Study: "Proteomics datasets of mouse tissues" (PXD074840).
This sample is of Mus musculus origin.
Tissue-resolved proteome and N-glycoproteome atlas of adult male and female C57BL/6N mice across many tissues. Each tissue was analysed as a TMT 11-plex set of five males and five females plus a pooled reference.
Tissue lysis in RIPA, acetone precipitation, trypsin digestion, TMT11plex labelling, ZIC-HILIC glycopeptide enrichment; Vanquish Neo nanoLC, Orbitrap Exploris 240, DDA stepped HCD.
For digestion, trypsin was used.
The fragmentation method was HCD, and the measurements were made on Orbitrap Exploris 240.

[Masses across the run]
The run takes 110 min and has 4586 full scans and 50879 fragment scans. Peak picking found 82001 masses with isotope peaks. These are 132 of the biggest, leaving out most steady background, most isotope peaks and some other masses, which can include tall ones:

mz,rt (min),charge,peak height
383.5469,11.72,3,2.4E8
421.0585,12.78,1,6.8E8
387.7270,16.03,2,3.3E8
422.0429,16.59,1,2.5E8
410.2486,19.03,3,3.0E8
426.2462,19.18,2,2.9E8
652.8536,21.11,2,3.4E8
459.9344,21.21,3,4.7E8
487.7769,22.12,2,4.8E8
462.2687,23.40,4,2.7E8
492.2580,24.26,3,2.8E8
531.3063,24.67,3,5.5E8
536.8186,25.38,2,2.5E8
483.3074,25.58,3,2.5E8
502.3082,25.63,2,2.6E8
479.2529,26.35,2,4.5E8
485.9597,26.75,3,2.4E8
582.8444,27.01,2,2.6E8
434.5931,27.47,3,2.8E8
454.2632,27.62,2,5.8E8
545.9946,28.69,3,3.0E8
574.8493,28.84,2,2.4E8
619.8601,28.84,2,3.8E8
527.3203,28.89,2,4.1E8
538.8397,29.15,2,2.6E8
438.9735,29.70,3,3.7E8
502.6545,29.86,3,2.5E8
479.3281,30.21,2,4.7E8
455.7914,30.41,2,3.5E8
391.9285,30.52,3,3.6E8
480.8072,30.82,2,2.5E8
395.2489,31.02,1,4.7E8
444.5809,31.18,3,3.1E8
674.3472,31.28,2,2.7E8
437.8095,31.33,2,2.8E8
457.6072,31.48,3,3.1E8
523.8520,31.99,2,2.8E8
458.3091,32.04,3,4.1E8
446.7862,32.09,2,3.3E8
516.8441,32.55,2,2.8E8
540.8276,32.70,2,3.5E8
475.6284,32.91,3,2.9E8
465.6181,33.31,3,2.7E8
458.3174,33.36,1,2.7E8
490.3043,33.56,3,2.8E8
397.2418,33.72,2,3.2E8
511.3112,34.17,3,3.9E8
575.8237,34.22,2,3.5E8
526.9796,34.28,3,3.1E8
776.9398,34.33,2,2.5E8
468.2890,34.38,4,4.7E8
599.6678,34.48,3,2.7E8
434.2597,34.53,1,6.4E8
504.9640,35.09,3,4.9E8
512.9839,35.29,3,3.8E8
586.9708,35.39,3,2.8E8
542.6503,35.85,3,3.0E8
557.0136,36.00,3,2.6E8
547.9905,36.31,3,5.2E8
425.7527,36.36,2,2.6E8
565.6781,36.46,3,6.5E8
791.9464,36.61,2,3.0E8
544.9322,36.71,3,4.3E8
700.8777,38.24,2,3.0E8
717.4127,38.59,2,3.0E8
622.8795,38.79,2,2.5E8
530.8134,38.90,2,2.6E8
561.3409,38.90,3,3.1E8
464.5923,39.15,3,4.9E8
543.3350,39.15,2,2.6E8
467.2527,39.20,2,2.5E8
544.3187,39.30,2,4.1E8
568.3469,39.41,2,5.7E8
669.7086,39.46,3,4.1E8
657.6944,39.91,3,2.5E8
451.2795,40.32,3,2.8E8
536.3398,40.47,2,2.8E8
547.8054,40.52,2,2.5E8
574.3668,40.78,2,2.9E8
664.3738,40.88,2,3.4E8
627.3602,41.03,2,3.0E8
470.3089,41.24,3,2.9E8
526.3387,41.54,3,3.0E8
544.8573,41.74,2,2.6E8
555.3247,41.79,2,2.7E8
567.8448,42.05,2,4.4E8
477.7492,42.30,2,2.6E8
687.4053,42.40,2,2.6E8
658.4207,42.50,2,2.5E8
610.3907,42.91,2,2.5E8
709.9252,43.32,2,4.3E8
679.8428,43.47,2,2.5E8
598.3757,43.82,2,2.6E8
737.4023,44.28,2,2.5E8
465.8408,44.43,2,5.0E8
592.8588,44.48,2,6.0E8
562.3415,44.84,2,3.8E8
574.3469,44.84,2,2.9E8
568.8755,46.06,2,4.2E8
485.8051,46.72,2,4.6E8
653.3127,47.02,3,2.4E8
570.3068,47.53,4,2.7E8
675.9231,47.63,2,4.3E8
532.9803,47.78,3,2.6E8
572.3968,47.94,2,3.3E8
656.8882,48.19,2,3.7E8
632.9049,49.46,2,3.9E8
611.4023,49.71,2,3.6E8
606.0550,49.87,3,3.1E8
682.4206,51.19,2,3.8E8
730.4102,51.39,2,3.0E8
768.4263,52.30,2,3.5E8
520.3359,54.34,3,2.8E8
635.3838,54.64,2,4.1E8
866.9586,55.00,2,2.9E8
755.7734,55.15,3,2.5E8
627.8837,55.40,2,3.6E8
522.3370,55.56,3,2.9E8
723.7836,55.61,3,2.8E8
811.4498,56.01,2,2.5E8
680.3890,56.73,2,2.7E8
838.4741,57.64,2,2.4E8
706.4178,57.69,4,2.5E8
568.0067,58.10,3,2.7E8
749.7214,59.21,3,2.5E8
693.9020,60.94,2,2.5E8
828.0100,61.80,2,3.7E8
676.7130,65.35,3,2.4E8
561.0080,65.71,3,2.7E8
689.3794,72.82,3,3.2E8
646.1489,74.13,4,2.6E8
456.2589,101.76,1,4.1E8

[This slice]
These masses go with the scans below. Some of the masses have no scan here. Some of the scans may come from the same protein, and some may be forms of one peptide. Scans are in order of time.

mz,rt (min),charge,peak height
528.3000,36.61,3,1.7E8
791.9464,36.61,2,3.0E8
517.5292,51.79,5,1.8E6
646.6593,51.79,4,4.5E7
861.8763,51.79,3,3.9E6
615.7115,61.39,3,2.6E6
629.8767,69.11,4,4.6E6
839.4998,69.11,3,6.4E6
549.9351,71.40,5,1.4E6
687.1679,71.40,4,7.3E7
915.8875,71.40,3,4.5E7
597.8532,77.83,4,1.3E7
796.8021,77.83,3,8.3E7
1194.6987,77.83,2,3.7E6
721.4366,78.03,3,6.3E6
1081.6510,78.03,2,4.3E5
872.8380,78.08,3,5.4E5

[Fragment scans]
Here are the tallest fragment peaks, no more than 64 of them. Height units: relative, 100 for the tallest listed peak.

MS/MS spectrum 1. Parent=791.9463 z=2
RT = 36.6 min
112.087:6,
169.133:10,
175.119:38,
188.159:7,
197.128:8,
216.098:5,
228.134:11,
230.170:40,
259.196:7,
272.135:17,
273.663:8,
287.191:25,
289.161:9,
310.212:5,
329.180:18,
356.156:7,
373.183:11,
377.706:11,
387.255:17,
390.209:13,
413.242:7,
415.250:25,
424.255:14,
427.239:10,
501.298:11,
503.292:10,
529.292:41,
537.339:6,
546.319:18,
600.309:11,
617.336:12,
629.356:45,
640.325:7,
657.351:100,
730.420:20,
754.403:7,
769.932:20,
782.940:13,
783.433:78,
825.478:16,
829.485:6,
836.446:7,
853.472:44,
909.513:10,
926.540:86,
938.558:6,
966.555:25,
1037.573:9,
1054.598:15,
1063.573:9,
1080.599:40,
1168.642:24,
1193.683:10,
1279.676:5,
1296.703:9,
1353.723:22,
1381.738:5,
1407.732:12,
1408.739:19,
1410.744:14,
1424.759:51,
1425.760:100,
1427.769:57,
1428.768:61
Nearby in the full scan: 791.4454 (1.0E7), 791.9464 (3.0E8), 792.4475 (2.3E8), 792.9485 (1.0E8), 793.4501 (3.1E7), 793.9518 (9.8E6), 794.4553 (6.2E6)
Ion assignments: 175.119 [y1 +R] | 289.161 [y2 +N] | 390.209 [y3 +T] | 503.292 [y4 +I] | 617.336 [y5 +N] | 730.420 [y6 +L] | 829.485 [y7 +V] | 926.540 [y8 +P] | 1054.598 [y9 +Q] | 1168.642 [y10 +N] | 1296.703 [y11 +Q] | 287.191 [b1 +[+229.1629]-G] | 415.250 [b2 +Q] | 529.292 [b3 +N] | 657.351 [b4 +Q] | 754.403 [b5 +P] | 853.472 [b6 +V] | 966.555 [b7 +L] | 1080.599 [b8 +N] | 1193.683 [b9 +I] | 272.135 [y2-NH3] | 373.183 [y3-NH3] | 600.309 [y5-NH3] | 909.513 [y8-NH3] | 1037.573 [y9-NH3] | 1279.676 [y11-NH3] | 640.325 [b4-NH3] | 836.446 [b6-NH3] | 1063.573 [b8-NH3] | 259.196 [a1] | 387.255 [a2] | 501.298 [a3] | 629.356 [a4] | 825.478 [a6] | 938.558 [a7] | 782.940 [p-H2O 2+] | 783.433 [p-NH3 2+] | 169.133 [internal PV-CO] | 197.128 [internal PV] | 216.098 [internal TN] | 228.134 [internal LN] | 310.212 [internal PVL] | 329.180 [internal NIT] | 424.255 [internal PVLN] | 537.339 [internal PVLNI] | 112.087 [immonium R-NH3] | 230.170 [tag ion]
Candidate sequences:
1) [+229.1629]-GQNQPVLNITNR	99%
Source protein: Carbamoyl-phosphate synthase [ammonia], mitochondrial (Cps1, Q8C196)

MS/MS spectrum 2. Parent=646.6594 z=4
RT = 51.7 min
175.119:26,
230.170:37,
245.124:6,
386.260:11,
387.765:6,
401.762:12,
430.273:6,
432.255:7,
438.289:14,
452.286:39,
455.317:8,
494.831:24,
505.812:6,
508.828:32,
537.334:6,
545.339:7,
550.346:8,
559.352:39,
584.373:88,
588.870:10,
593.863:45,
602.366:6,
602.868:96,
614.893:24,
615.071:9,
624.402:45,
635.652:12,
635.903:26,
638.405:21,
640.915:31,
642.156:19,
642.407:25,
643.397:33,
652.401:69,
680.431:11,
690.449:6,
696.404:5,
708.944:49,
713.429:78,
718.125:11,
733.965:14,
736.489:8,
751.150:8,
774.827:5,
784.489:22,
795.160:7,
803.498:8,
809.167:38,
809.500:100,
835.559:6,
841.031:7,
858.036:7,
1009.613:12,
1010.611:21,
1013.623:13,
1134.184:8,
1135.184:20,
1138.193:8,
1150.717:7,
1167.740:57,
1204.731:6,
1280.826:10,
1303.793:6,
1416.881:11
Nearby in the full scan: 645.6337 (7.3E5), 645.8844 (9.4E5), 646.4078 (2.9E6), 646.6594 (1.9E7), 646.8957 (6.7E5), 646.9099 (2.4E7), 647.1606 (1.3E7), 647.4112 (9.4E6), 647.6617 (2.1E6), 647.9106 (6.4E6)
Ion assignments: 175.119 [y1 +R] | 432.255 [y4 +VAS] | 545.339 [y5 +L] | 713.429 [y7 +PA] | 1167.740 [y9 +PK[+229.1629]] | 584.373 [y9 2+] | 1280.826 [y10 +L] | 640.915 [y10 2+] | 690.449 [y11 2+ +V] | 733.965 [y12 2+ +S] | 784.489 [y13 2+ +T] | 841.031 [y14 2+ +I] | 401.762 [b4 2+] | 452.286 [b5 2+ +T] | 508.828 [b6 2+ +I] | 559.352 [b7 2+ +T] | 1204.731 [b8 +S] | 602.868 [b8 2+] | 1303.793 [b9 +V] | 652.401 [b9 2+] | 1416.881 [b10 +L] | 708.944 [b10 2+] | 624.402 [b12 3+ +PK[+229.1629]] | 680.431 [b14 3+ +PA] | 718.125 [b15 3+ +L] | 751.150 [b16 3+ +V] | 774.827 [b17 3+ +A] | 245.124 [y2-NH3] | 696.404 [y7-NH3] | 1150.717 [y9-NH3] | 550.346 [b7-H2O 2+] | 593.863 [b8-H2O 2+] | 643.397 [b9-H2O 2+] | 642.156 [p-H2O 4+] | 642.407 [p-NH3 4+] | 455.317 [internal PK[+229.1629]] | 736.489 [internal PK[+229.1629]PAL] | 835.559 [internal PK[+229.1629]PALV] | 230.170 [tag ion]
Candidate sequences:
1) [+229.1629]-GK[+229.1629]GTTITSVLPK[+229.1629]PALVASR	99%
Source protein: Carbamoyl-phosphate synthase [ammonia], mitochondrial (Cps1, Q8C196)

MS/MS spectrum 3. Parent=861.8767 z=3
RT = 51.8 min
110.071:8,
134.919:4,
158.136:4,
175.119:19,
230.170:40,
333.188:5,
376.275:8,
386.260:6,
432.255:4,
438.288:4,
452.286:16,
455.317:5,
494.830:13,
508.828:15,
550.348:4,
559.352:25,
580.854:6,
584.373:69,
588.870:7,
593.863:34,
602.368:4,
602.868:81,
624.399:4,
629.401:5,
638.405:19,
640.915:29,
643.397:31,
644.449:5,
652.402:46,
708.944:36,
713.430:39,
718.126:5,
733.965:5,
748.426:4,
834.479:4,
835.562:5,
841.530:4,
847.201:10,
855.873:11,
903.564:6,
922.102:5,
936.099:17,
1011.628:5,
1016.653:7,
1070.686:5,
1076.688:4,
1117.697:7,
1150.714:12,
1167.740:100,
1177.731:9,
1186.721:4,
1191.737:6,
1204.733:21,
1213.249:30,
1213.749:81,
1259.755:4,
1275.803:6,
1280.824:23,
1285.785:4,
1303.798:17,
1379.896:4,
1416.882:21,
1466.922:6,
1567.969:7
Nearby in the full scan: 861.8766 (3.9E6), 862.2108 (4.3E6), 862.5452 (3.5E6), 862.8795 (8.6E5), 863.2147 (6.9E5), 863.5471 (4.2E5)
The same neutral mass as scan 2, at another charge and at about the same time. The peaks in common include scan 2's y1, y4, y7, y9, y9 2+, y10, y10 2+ and y12 2+.
Ion assignments: 175.119 [y1 +R] | 333.188 [y3 +AS] | 432.255 [y4 +V] | 713.430 [y7 +PAL] | 1070.686 [y8 +K[+229.1629]] | 1167.740 [y9 +P] | 584.373 [y9 2+] | 1280.824 [y10 +L] | 640.915 [y10 2+] | 1379.896 [y11 +V] | 1466.922 [y12 +S] | 733.965 [y12 2+] | 1567.969 [y13 +T] | 644.449 [b2 +[+229.1629]-GK[+229.1629]] | 903.564 [b5 +GTT] | 452.286 [b5 2+] | 1016.653 [b6 +I] | 508.828 [b6 2+] | 1117.697 [b7 +T] | 559.352 [b7 2+] | 1204.733 [b8 +S] | 602.868 [b8 2+] | 1303.798 [b9 +V] | 652.402 [b9 2+] | 1416.882 [b10 +L] | 708.944 [b10 2+] | 936.099 [b12 2+ +PK[+229.1629]] | 1076.688 [b15 2+ +PAL] | 1150.714 [y9-NH3] | 550.348 [b7-H2O 2+] | 1186.721 [b8-H2O] | 593.863 [b8-H2O 2+] | 1285.785 [b9-H2O] | 643.397 [b9-H2O 2+] | 1011.628 [b14-NH3 2+] | 1275.803 [a9] | 855.873 [p-H2O 3+] | 455.317 [internal PK[+229.1629]] | 835.562 [internal PK[+229.1629]PALV] | 230.170 [tag ion]
Candidate sequences:
1) [+229.1629]-GK[+229.1629]GTTITSVLPK[+229.1629]PALVASR	99%
Source protein: Carbamoyl-phosphate synthase [ammonia], mitochondrial (Cps1, Q8C196)

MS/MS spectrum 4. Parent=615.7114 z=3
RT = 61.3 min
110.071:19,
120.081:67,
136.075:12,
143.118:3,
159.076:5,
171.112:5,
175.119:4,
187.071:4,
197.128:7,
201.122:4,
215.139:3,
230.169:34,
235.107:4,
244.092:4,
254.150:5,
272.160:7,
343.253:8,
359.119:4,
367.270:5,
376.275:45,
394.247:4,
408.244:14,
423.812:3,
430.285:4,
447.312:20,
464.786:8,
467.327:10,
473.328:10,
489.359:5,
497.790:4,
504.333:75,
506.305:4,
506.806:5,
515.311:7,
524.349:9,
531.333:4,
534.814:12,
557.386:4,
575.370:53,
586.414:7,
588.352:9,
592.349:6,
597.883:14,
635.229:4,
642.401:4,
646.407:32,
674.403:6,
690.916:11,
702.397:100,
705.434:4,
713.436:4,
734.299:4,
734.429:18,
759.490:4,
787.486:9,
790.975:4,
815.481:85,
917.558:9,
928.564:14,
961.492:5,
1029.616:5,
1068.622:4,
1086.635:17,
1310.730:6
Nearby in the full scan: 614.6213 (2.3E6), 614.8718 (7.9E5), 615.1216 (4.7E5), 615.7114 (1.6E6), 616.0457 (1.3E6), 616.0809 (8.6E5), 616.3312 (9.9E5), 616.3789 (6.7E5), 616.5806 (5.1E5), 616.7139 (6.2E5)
Ion assignments: 376.275 [y1 +K[+229.1629]] | 447.312 [y2 +A] | 504.333 [y3 +G] | 575.370 [y4 +A] | 646.407 [y5 +A] | 759.490 [y6 +L] | 917.558 [y8 +TG] | 343.253 [b1 +[+229.1629]-I] | 430.285 [b2 +S] | 531.333 [b3 +T] | 588.352 [b4 +G] | 702.397 [b5 +N] | 815.481 [b6 +I] | 928.564 [b7 +I] | 1029.616 [b8 +T] | 1086.635 [b9 +G] | 1068.622 [b9-H2O] | 674.403 [a5] | 787.486 [a6] | 143.118 [internal GL-CO] | 159.076 [internal TG] | 171.112 [internal GL] | 197.128 [internal IT-H2O] | 215.139 [internal IT] | 254.150 [internal ITG-H2O] | 272.160 [internal ITG] | 230.169 [tag ion]
Candidate sequences:
1) [+229.1629]-ISTGNIITGLAAGAK[+229.1629]	99%
Source protein: Carbamoyl-phosphate synthase [ammonia], mitochondrial (Cps1, Q8C196)

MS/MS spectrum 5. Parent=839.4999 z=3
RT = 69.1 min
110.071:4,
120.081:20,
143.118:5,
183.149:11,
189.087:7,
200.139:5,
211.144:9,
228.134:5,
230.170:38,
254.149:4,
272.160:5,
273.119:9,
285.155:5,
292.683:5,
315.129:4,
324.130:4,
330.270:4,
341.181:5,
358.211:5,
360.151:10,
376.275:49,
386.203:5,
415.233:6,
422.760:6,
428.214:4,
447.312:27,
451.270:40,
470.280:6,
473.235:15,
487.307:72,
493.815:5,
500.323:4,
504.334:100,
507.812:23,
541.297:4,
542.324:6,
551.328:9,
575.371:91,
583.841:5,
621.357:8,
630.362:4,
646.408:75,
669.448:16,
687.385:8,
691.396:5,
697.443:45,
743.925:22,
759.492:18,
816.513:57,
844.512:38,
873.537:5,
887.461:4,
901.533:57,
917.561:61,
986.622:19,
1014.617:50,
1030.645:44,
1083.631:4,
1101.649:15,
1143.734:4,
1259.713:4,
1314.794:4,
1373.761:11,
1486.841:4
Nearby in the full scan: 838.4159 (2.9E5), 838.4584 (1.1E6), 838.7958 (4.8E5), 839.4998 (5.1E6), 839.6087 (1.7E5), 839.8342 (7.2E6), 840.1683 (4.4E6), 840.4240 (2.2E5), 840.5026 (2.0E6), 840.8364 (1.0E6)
Compared with scan 4, this peptide measures about 671.37 Da heavier. The peaks in common include that scan's y1, y2, y3, y4, y5, y6 and y8. Shifted by that mass: scan 4's b1 to 1014.617 (b7 here), b2 to 1101.649 (b8 here), b4 to 1259.713 (b10 here), b5 to 1373.761 (b11 here), b6 to 1486.841 (b12 here).
Ion assignments: 376.275 [y1 +K[+229.1629]] | 447.312 [y2 +A] | 504.334 [y3 +G] | 575.371 [y4 +A] | 646.408 [y5 +A] | 759.492 [y6 +L] | 816.513 [y7 +G] | 917.561 [y8 +T] | 1030.645 [y9 +I] | 1143.734 [y10 +I] | 1314.794 [y12 +GN] | 487.307 [b2 +K[+229.1629]E] | 292.683 [b3 2+ +P] | 697.443 [b4 +L] | 844.512 [b5 +F] | 422.760 [b5 2+] | 901.533 [b6 +G] | 451.270 [b6 2+] | 1014.617 [b7 +I] | 507.812 [b7 2+] | 1101.649 [b8 +S] | 551.328 [b8 2+] | 1259.713 [b10 +TG] | 630.362 [b10 2+] | 1373.761 [b11 +N] | 687.385 [b11 2+] | 1486.841 [b12 +I] | 743.925 [b12 2+] | 470.280 [b2-NH3] | 1083.631 [b8-H2O] | 542.324 [b8-H2O 2+] | 621.357 [b10-H2O 2+] | 330.270 [a1] | 669.448 [a4] | 873.537 [a6] | 986.622 [a7] | 183.149 [internal PL-CO] | 189.087 [internal ST] | 200.139 [internal NI-CO] | 211.144 [internal PL] | 228.134 [internal NI] | 254.149 [internal ITG-H2O] | 272.160 [internal ITG] | 273.119 [internal TGN] | 285.155 [internal GNI] | 358.211 [internal PLF] | 360.151 [internal STGN] | 386.203 [internal TGNI] | 415.233 [internal PLFG] | 120.081 [immonium F] | 230.170 [tag ion]
Candidate sequences:
1) K[+229.1629]EPLFGISTGNIITGLAAGAK[+229.1629]	95%
Source protein: Carbamoyl-phosphate synthase [ammonia], mitochondrial (Cps1, Q8C196)

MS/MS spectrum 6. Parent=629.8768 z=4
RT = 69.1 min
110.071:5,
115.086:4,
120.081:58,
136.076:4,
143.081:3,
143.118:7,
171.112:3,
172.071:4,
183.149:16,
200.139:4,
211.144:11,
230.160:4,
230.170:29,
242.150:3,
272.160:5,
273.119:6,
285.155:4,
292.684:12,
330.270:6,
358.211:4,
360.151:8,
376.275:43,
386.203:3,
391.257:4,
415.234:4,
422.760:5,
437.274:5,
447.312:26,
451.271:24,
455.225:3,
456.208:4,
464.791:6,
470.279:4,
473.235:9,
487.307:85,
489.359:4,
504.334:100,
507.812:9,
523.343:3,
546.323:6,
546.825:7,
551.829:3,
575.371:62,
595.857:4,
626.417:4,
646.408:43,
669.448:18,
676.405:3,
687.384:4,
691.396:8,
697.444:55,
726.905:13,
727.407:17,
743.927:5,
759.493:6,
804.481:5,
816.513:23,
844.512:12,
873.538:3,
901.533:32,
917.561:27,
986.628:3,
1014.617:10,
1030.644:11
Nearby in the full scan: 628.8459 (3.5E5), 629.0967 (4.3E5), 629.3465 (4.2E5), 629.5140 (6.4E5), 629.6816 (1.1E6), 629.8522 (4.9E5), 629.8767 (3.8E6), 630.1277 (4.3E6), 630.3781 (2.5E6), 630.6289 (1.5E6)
Same neutral mass as scan 5, in a different charge state and at about the same time. Shared peaks include scan 5's y2, y3, y4, y5, y6, y7, y8 and y9.
Ion assignments: 376.275 [y1 +K[+229.1629]] | 447.312 [y2 +A] | 504.334 [y3 +G] | 575.371 [y4 +A] | 646.408 [y5 +A] | 759.493 [y6 +L] | 816.513 [y7 +G] | 917.561 [y8 +T] | 1030.644 [y9 +I] | 487.307 [b2 +K[+229.1629]E] | 292.684 [b3 2+ +P] | 697.444 [b4 +L] | 844.512 [b5 +F] | 422.760 [b5 2+] | 901.533 [b6 +G] | 451.271 [b6 2+] | 1014.617 [b7 +I] | 507.812 [b7 2+] | 687.384 [b11 2+] | 743.927 [b12 2+ +I] | 470.279 [b2-NH3] | 330.270 [a1] | 669.448 [a4] | 873.538 [a6] | 986.628 [a7] | 115.086 [internal AA-CO] | 143.081 [internal AA] | 143.118 [internal GI-CO] | 171.112 [internal GI] | 172.071 [internal GN] | 183.149 [internal PL-CO] | 211.144 [internal PL] | 242.150 [internal GLA] | 272.160 [internal ITG] | 273.119 [internal TGN] | 285.155 [internal GNI] | 358.211 [internal PLF] | 360.151 [internal STGN] | 386.203 [internal TGNI] | 415.234 [internal PLFG] | 120.081 [immonium F] | 230.170 [tag ion]
Candidate sequences:
1) K[+229.1629]EPLFGISTGNIITGLAAGAK[+229.1629]	90%
2) [+229.1629]-KEPLFGISTGNIITGLAAGAK[+229.1629]	10%
Positional isomers that this scan does not fully resolve.
Source protein: Carbamoyl-phosphate synthase [ammonia], mitochondrial (Cps1, Q8C196)

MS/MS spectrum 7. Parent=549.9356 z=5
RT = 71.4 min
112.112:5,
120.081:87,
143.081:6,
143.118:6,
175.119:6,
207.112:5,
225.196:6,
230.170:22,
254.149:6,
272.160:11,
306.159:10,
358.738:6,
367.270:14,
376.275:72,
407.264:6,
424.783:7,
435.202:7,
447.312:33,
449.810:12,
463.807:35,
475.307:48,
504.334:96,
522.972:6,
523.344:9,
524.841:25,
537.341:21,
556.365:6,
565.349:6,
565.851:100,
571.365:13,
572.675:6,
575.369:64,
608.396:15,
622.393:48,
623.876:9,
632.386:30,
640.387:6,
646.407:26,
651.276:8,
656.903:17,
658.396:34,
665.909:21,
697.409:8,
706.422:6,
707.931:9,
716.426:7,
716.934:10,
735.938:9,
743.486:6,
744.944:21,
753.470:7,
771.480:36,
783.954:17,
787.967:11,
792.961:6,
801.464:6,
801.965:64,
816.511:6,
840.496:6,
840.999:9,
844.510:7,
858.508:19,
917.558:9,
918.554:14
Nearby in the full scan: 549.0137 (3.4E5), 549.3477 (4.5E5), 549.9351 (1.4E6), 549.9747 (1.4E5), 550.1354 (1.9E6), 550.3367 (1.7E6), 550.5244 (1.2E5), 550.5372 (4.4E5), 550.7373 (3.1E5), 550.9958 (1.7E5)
Against scan 6, this peptide measures about 229.16 Da heavier. Recurring here: that scan's y1, y2, y3, y4, y5, y7 and y8. Shifted by that mass, divided by the ion's charge: that scan's b3 2+ to 407.264, b5 2+ to 537.341, b6 2+ to 565.851, b7 2+ to 622.393, b11 2+ to 801.965.
Ion assignments: 376.275 [y1 +K[+229.1629]] | 447.312 [y2 +A] | 504.334 [y3 +G] | 575.369 [y4 +A] | 646.407 [y5 +A] | 816.511 [y7 +GL] | 917.558 [y8 +T] | 358.738 [b2 2+ +[+229.1629]-K[+229.1629]E] | 407.264 [b3 2+ +P] | 463.807 [b4 2+ +L] | 537.341 [b5 2+ +F] | 565.851 [b6 2+ +G] | 622.393 [b7 2+ +I] | 665.909 [b8 2+ +S] | 744.944 [b10 2+ +TG] | 801.965 [b11 2+ +N] | 858.508 [b12 2+ +I] | 656.903 [b8-H2O 2+] | 735.938 [b10-H2O 2+] | 792.961 [b11-H2O 2+] | 143.081 [internal AA] | 254.149 [internal ITG-H2O] | 272.160 [internal ITG] | 120.081 [immonium F] | 230.170 [tag ion]
Candidate sequences:
1) [+229.1629]-K[+229.1629]EPLFGISTGNIITGLAAGAK[+229.1629]	99%
Source protein: Carbamoyl-phosphate synthase [ammonia], mitochondrial (Cps1, Q8C196)

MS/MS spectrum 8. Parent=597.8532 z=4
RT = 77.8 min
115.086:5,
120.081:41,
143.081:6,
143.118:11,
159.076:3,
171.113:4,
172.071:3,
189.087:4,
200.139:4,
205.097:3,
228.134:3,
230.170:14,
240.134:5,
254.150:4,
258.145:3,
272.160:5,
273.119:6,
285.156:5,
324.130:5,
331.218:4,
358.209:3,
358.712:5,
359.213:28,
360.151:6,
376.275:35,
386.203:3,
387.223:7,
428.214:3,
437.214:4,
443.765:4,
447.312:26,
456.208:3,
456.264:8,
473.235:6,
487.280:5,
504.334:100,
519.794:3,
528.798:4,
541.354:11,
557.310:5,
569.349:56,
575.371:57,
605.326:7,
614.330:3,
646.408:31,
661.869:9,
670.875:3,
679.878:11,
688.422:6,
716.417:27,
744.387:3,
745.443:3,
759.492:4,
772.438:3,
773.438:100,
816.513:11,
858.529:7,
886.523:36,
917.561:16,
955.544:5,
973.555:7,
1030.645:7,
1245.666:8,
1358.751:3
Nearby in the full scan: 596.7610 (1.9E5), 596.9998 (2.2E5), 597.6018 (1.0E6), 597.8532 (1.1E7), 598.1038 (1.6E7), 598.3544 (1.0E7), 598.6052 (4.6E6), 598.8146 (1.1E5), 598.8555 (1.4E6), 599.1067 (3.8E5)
Compared with scan 5, the neutral mass is about 128.09 Da lighter. Shared peaks include that scan's y2, y3, y4, y5, y6, y7, y8 and y9. Shifted by that mass: scan 5's b2 to 359.213 (b1 here), b4 to 569.349 (b3 here), b5 to 716.417 (b4 here), b6 to 773.438 (b5 here), b7 to 886.523 (b6 here).
Ion assignments: 376.275 [y1 +K[+229.1629]] | 447.312 [y2 +A] | 504.334 [y3 +G] | 575.371 [y4 +A] | 646.408 [y5 +A] | 759.492 [y6 +L] | 816.513 [y7 +G] | 917.561 [y8 +T] | 1030.645 [y9 +I] | 359.213 [b1 +[+229.1629]-E] | 456.264 [b2 +P] | 569.349 [b3 +L] | 716.417 [b4 +F] | 773.438 [b5 +G] | 886.523 [b6 +I] | 973.555 [b7 +S] | 1245.666 [b10 +TGN] | 1358.751 [b11 +I] | 955.544 [b7-H2O] | 331.218 [a1] | 541.354 [a3] | 688.422 [a4] | 745.443 [a5] | 858.529 [a6] | 115.086 [internal AA-CO] | 143.081 [internal AA] | 143.118 [internal GI-CO] | 159.076 [internal TG] | 171.113 [internal GI] | 172.071 [internal GN] | 189.087 [internal ST] | 200.139 [internal NI-CO] | 205.097 [internal FG] | 228.134 [internal NI] | 240.134 [internal GIS-H2O] | 254.150 [internal ITG-H2O] | 258.145 [internal GIS] | 272.160 [internal ITG] | 273.119 [internal TGN] | 285.156 [internal GNI] | 358.209 [internal PLF] | 360.151 [internal STGN] | 386.203 [internal TGNI] | 120.081 [immonium F] | 230.170 [tag ion]
Candidate sequences:
1) [+229.1629]-EPLFGISTGNIITGLAAGAK[+229.1629]	99%
Source protein: Carbamoyl-phosphate synthase [ammonia], mitochondrial (Cps1, Q8C196)

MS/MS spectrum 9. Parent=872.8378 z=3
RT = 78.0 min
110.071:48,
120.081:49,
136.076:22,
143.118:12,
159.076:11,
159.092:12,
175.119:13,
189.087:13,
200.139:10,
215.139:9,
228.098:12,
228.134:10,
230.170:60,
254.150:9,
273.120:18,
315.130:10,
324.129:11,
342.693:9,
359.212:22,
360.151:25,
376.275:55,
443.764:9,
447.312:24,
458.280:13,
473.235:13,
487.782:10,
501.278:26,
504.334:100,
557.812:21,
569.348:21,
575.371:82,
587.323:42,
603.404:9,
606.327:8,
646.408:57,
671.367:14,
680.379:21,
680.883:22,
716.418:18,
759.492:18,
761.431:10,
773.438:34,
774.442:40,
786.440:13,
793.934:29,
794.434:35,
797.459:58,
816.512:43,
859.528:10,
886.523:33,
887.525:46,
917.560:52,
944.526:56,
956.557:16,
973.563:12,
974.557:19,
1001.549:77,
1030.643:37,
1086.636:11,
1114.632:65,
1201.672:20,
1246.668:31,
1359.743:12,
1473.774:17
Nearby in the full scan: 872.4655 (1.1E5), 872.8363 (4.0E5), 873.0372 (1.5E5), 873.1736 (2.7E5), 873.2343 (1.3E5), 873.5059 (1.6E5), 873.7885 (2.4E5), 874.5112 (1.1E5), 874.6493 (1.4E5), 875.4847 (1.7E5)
Against scan 6, the neutral mass is about 100.01 Da heavier. The peaks in common include that scan's y2, y3, y4, y5, y6, y7, y8 and y9. Shifted by that mass, divided by the ion's charge: that scan's b2 to 587.323, b3 2+ to 342.693, b4 to 797.459, b5 to 944.526, b6 to 1001.549.
Ion assignments: 376.275 [y1 +K[+229.1629]] | 447.312 [y2 +A] | 504.334 [y3 +G] | 575.371 [y4 +A] | 646.408 [y5 +A] | 759.492 [y6 +L] | 816.512 [y7 +G] | 917.560 [y8 +T] | 1030.643 [y9 +I] | 458.280 [b1 +[+229.1629]-K[+100.0160]] | 587.323 [b2 +E] | 342.693 [b3 2+ +P] | 797.459 [b4 +L] | 944.526 [b5 +F] | 1001.549 [b6 +G] | 501.278 [b6 2+] | 1114.632 [b7 +I] | 1201.672 [b8 +S] | 1359.743 [b10 +TG] | 1473.774 [b11 +N] | 793.934 [b12 2+ +I] | 671.367 [b10-H2O 2+] | 1086.636 [a7] | 159.076 [internal TG] | 189.087 [internal ST] | 200.139 [internal NI-CO] | 215.139 [internal IT] | 228.134 [internal NI] | 273.120 [internal TGN] | 360.151 [internal STGN] | 120.081 [immonium F] | 230.170 [tag ion] | 794.434 [b12 2+ isotope]
Candidate sequences:
1) [+229.1629]-K[+100.0160]EPLFGISTGNIITGLAAGAK[+229.1629]	90%
Source protein: Carbamoyl-phosphate synthase [ammonia], mitochondrial (Cps1, Q8C196)

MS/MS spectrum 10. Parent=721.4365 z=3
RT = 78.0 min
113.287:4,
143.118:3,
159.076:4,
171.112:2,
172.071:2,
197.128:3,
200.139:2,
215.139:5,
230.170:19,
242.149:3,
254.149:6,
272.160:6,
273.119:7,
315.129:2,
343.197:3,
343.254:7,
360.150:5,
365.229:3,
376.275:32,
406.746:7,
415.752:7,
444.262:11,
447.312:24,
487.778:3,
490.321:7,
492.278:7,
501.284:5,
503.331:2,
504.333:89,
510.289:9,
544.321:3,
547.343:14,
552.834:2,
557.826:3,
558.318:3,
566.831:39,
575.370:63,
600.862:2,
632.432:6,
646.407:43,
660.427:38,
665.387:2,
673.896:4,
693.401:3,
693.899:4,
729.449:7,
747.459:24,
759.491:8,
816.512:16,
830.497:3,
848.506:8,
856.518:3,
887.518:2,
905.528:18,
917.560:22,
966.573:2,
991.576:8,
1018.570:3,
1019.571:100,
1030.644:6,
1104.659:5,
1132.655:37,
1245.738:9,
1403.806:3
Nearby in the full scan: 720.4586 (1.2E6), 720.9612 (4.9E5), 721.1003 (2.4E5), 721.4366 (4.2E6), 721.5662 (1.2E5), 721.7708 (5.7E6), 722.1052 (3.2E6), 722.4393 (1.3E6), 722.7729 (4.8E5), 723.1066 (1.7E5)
Compared with scan 8, the neutral mass is about 226.10 Da lighter. Shared peaks include that scan's y2, y3, y4, y5, y6, y7, y8 and y9. Moved by the same mass: that scan's b3 to 343.254 (b1 here), b4 to 490.321 (b2 here), b5 to 547.343 (b3 here), b6 to 660.427 (b4 here), b7 to 747.459 (b5 here).
Ion assignments: 376.275 [y1 +K[+229.1629]] | 447.312 [y2 +A] | 504.333 [y3 +G] | 575.370 [y4 +A] | 646.407 [y5 +A] | 759.491 [y6 +L] | 816.512 [y7 +G] | 917.560 [y8 +T] | 1030.644 [y9 +I] | 343.254 [b1 +[+229.1629]-L] | 490.321 [b2 +F] | 547.343 [b3 +G] | 660.427 [b4 +I] | 747.459 [b5 +S] | 848.506 [b6 +T] | 905.528 [b7 +G] | 1019.571 [b8 +N] | 1132.655 [b9 +I] | 1245.738 [b10 +I] | 1403.806 [b12 +TG] | 729.449 [b5-H2O] | 830.497 [b6-H2O] | 887.518 [b7-H2O] | 632.432 [a4] | 991.576 [a8] | 1104.659 [a9] | 143.118 [internal GI-CO] | 159.076 [internal TG] | 171.112 [internal GI] | 172.071 [internal GN] | 197.128 [internal IT-H2O] | 215.139 [internal IT] | 242.149 [internal GLA] | 254.149 [internal ITG-H2O] | 272.160 [internal ITG] | 273.119 [internal TGN] | 343.197 [internal TGLA] | 360.150 [internal STGN] | 230.170 [tag ion]
Candidate sequences:
1) [+229.1629]-LFGISTGNIITGLAAGAK[+229.1629]	99%
Source protein: Carbamoyl-phosphate synthase [ammonia], mitochondrial (Cps1, Q8C196)

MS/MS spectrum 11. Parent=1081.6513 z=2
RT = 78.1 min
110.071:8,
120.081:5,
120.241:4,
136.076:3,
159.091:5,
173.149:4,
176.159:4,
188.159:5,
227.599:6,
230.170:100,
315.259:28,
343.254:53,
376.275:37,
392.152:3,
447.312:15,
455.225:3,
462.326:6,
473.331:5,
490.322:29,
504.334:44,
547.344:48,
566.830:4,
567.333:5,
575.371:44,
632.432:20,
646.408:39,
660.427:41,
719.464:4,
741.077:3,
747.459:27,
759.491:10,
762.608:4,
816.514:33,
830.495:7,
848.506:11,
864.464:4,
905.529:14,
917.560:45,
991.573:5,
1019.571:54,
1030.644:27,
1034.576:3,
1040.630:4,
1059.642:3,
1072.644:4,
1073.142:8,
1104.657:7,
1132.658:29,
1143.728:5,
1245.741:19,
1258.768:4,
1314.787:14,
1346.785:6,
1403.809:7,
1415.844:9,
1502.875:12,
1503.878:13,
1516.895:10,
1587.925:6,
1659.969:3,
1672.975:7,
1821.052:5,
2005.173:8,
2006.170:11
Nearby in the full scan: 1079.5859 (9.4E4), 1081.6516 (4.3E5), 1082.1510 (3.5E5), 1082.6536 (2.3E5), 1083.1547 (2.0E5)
Same neutral mass as scan 10, in a different charge state and at about the same time. Recurring here: scan 10's y2, y3, y4, y5, y6, y7, y8 and y9.
Ion assignments: 376.275 [y1 +K[+229.1629]] | 447.312 [y2 +A] | 504.334 [y3 +G] | 575.371 [y4 +A] | 646.408 [y5 +A] | 759.491 [y6 +L] | 816.514 [y7 +G] | 917.560 [y8 +T] | 1030.644 [y9 +I] | 1143.728 [y10 +I] | 1314.787 [y12 +GN] | 1415.844 [y13 +T] | 1502.875 [y14 +S] | 1672.975 [y16 +GI] | 343.254 [b1 +[+229.1629]-L] | 490.322 [b2 +F] | 547.344 [b3 +G] | 660.427 [b4 +I] | 747.459 [b5 +S] | 848.506 [b6 +T] | 905.529 [b7 +G] | 1019.571 [b8 +N] | 1132.658 [b9 +I] | 1245.741 [b10 +I] | 1346.785 [b11 +T] | 1403.809 [b12 +G] | 1516.895 [b13 +L] | 1587.925 [b14 +A] | 830.495 [b6-H2O] | 315.259 [a1] | 462.326 [a2] | 632.432 [a4] | 719.464 [a5] | 991.573 [a8] | 1104.657 [a9] | 1072.644 [p-H2O 2+] | 1073.142 [p-NH3 2+] | 120.081 [immonium F] | 230.170 [tag ion] | 1503.878 [y14 isotope]
Candidate sequences:
1) [+229.1629]-LFGISTGNIITGLAAGAK[+229.1629]	99%
Source protein: Carbamoyl-phosphate synthase [ammonia], mitochondrial (Cps1, Q8C196)

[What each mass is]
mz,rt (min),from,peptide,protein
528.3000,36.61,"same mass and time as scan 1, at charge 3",[+229.1629]-GQNQPVLNITNR,Cps1
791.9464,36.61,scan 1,[+229.1629]-GQNQPVLNITNR,Cps1
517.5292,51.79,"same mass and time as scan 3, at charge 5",[+229.1629]-GK[+229.1629]GTTITSVLPK[+229.1629]PALVASR,Cps1
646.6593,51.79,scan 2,[+229.1629]-GK[+229.1629]GTTITSVLPK[+229.1629]PALVASR,Cps1
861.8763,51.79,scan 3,[+229.1629]-GK[+229.1629]GTTITSVLPK[+229.1629]PALVASR,Cps1
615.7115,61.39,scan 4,[+229.1629]-ISTGNIITGLAAGAK[+229.1629],Cps1
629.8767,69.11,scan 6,K[+229.1629]EPLFGISTGNIITGLAAGAK[+229.1629] (site uncertain),Cps1
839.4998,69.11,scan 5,K[+229.1629]EPLFGISTGNIITGLAAGAK[+229.1629],Cps1
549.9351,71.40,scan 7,[+229.1629]-K[+229.1629]EPLFGISTGNIITGLAAGAK[+229.1629],Cps1
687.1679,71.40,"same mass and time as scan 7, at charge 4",[+229.1629]-K[+229.1629]EPLFGISTGNIITGLAAGAK[+229.1629],Cps1
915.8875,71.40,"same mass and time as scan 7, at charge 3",[+229.1629]-K[+229.1629]EPLFGISTGNIITGLAAGAK[+229.1629],Cps1
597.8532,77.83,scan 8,[+229.1629]-EPLFGISTGNIITGLAAGAK[+229.1629],Cps1
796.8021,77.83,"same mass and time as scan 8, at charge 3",[+229.1629]-EPLFGISTGNIITGLAAGAK[+229.1629],Cps1
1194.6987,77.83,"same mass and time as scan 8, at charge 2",[+229.1629]-EPLFGISTGNIITGLAAGAK[+229.1629],Cps1
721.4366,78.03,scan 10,[+229.1629]-LFGISTGNIITGLAAGAK[+229.1629],Cps1
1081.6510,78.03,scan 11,[+229.1629]-LFGISTGNIITGLAAGAK[+229.1629],Cps1
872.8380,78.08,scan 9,[+229.1629]-K[+100.0160]EPLFGISTGNIITGLAAGAK[+229.1629],Cps1

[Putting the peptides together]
- Scans 1, 2, 3, 4, 5, 6, 7, 8, 9, 10 and 11: 6 peptides of Carbamoyl-phosphate synthase [ammonia], mitochondrial (Cps1, Q8C196). These scans cover residues 287-307, 317-328 and 401-419 of its 1500 residues.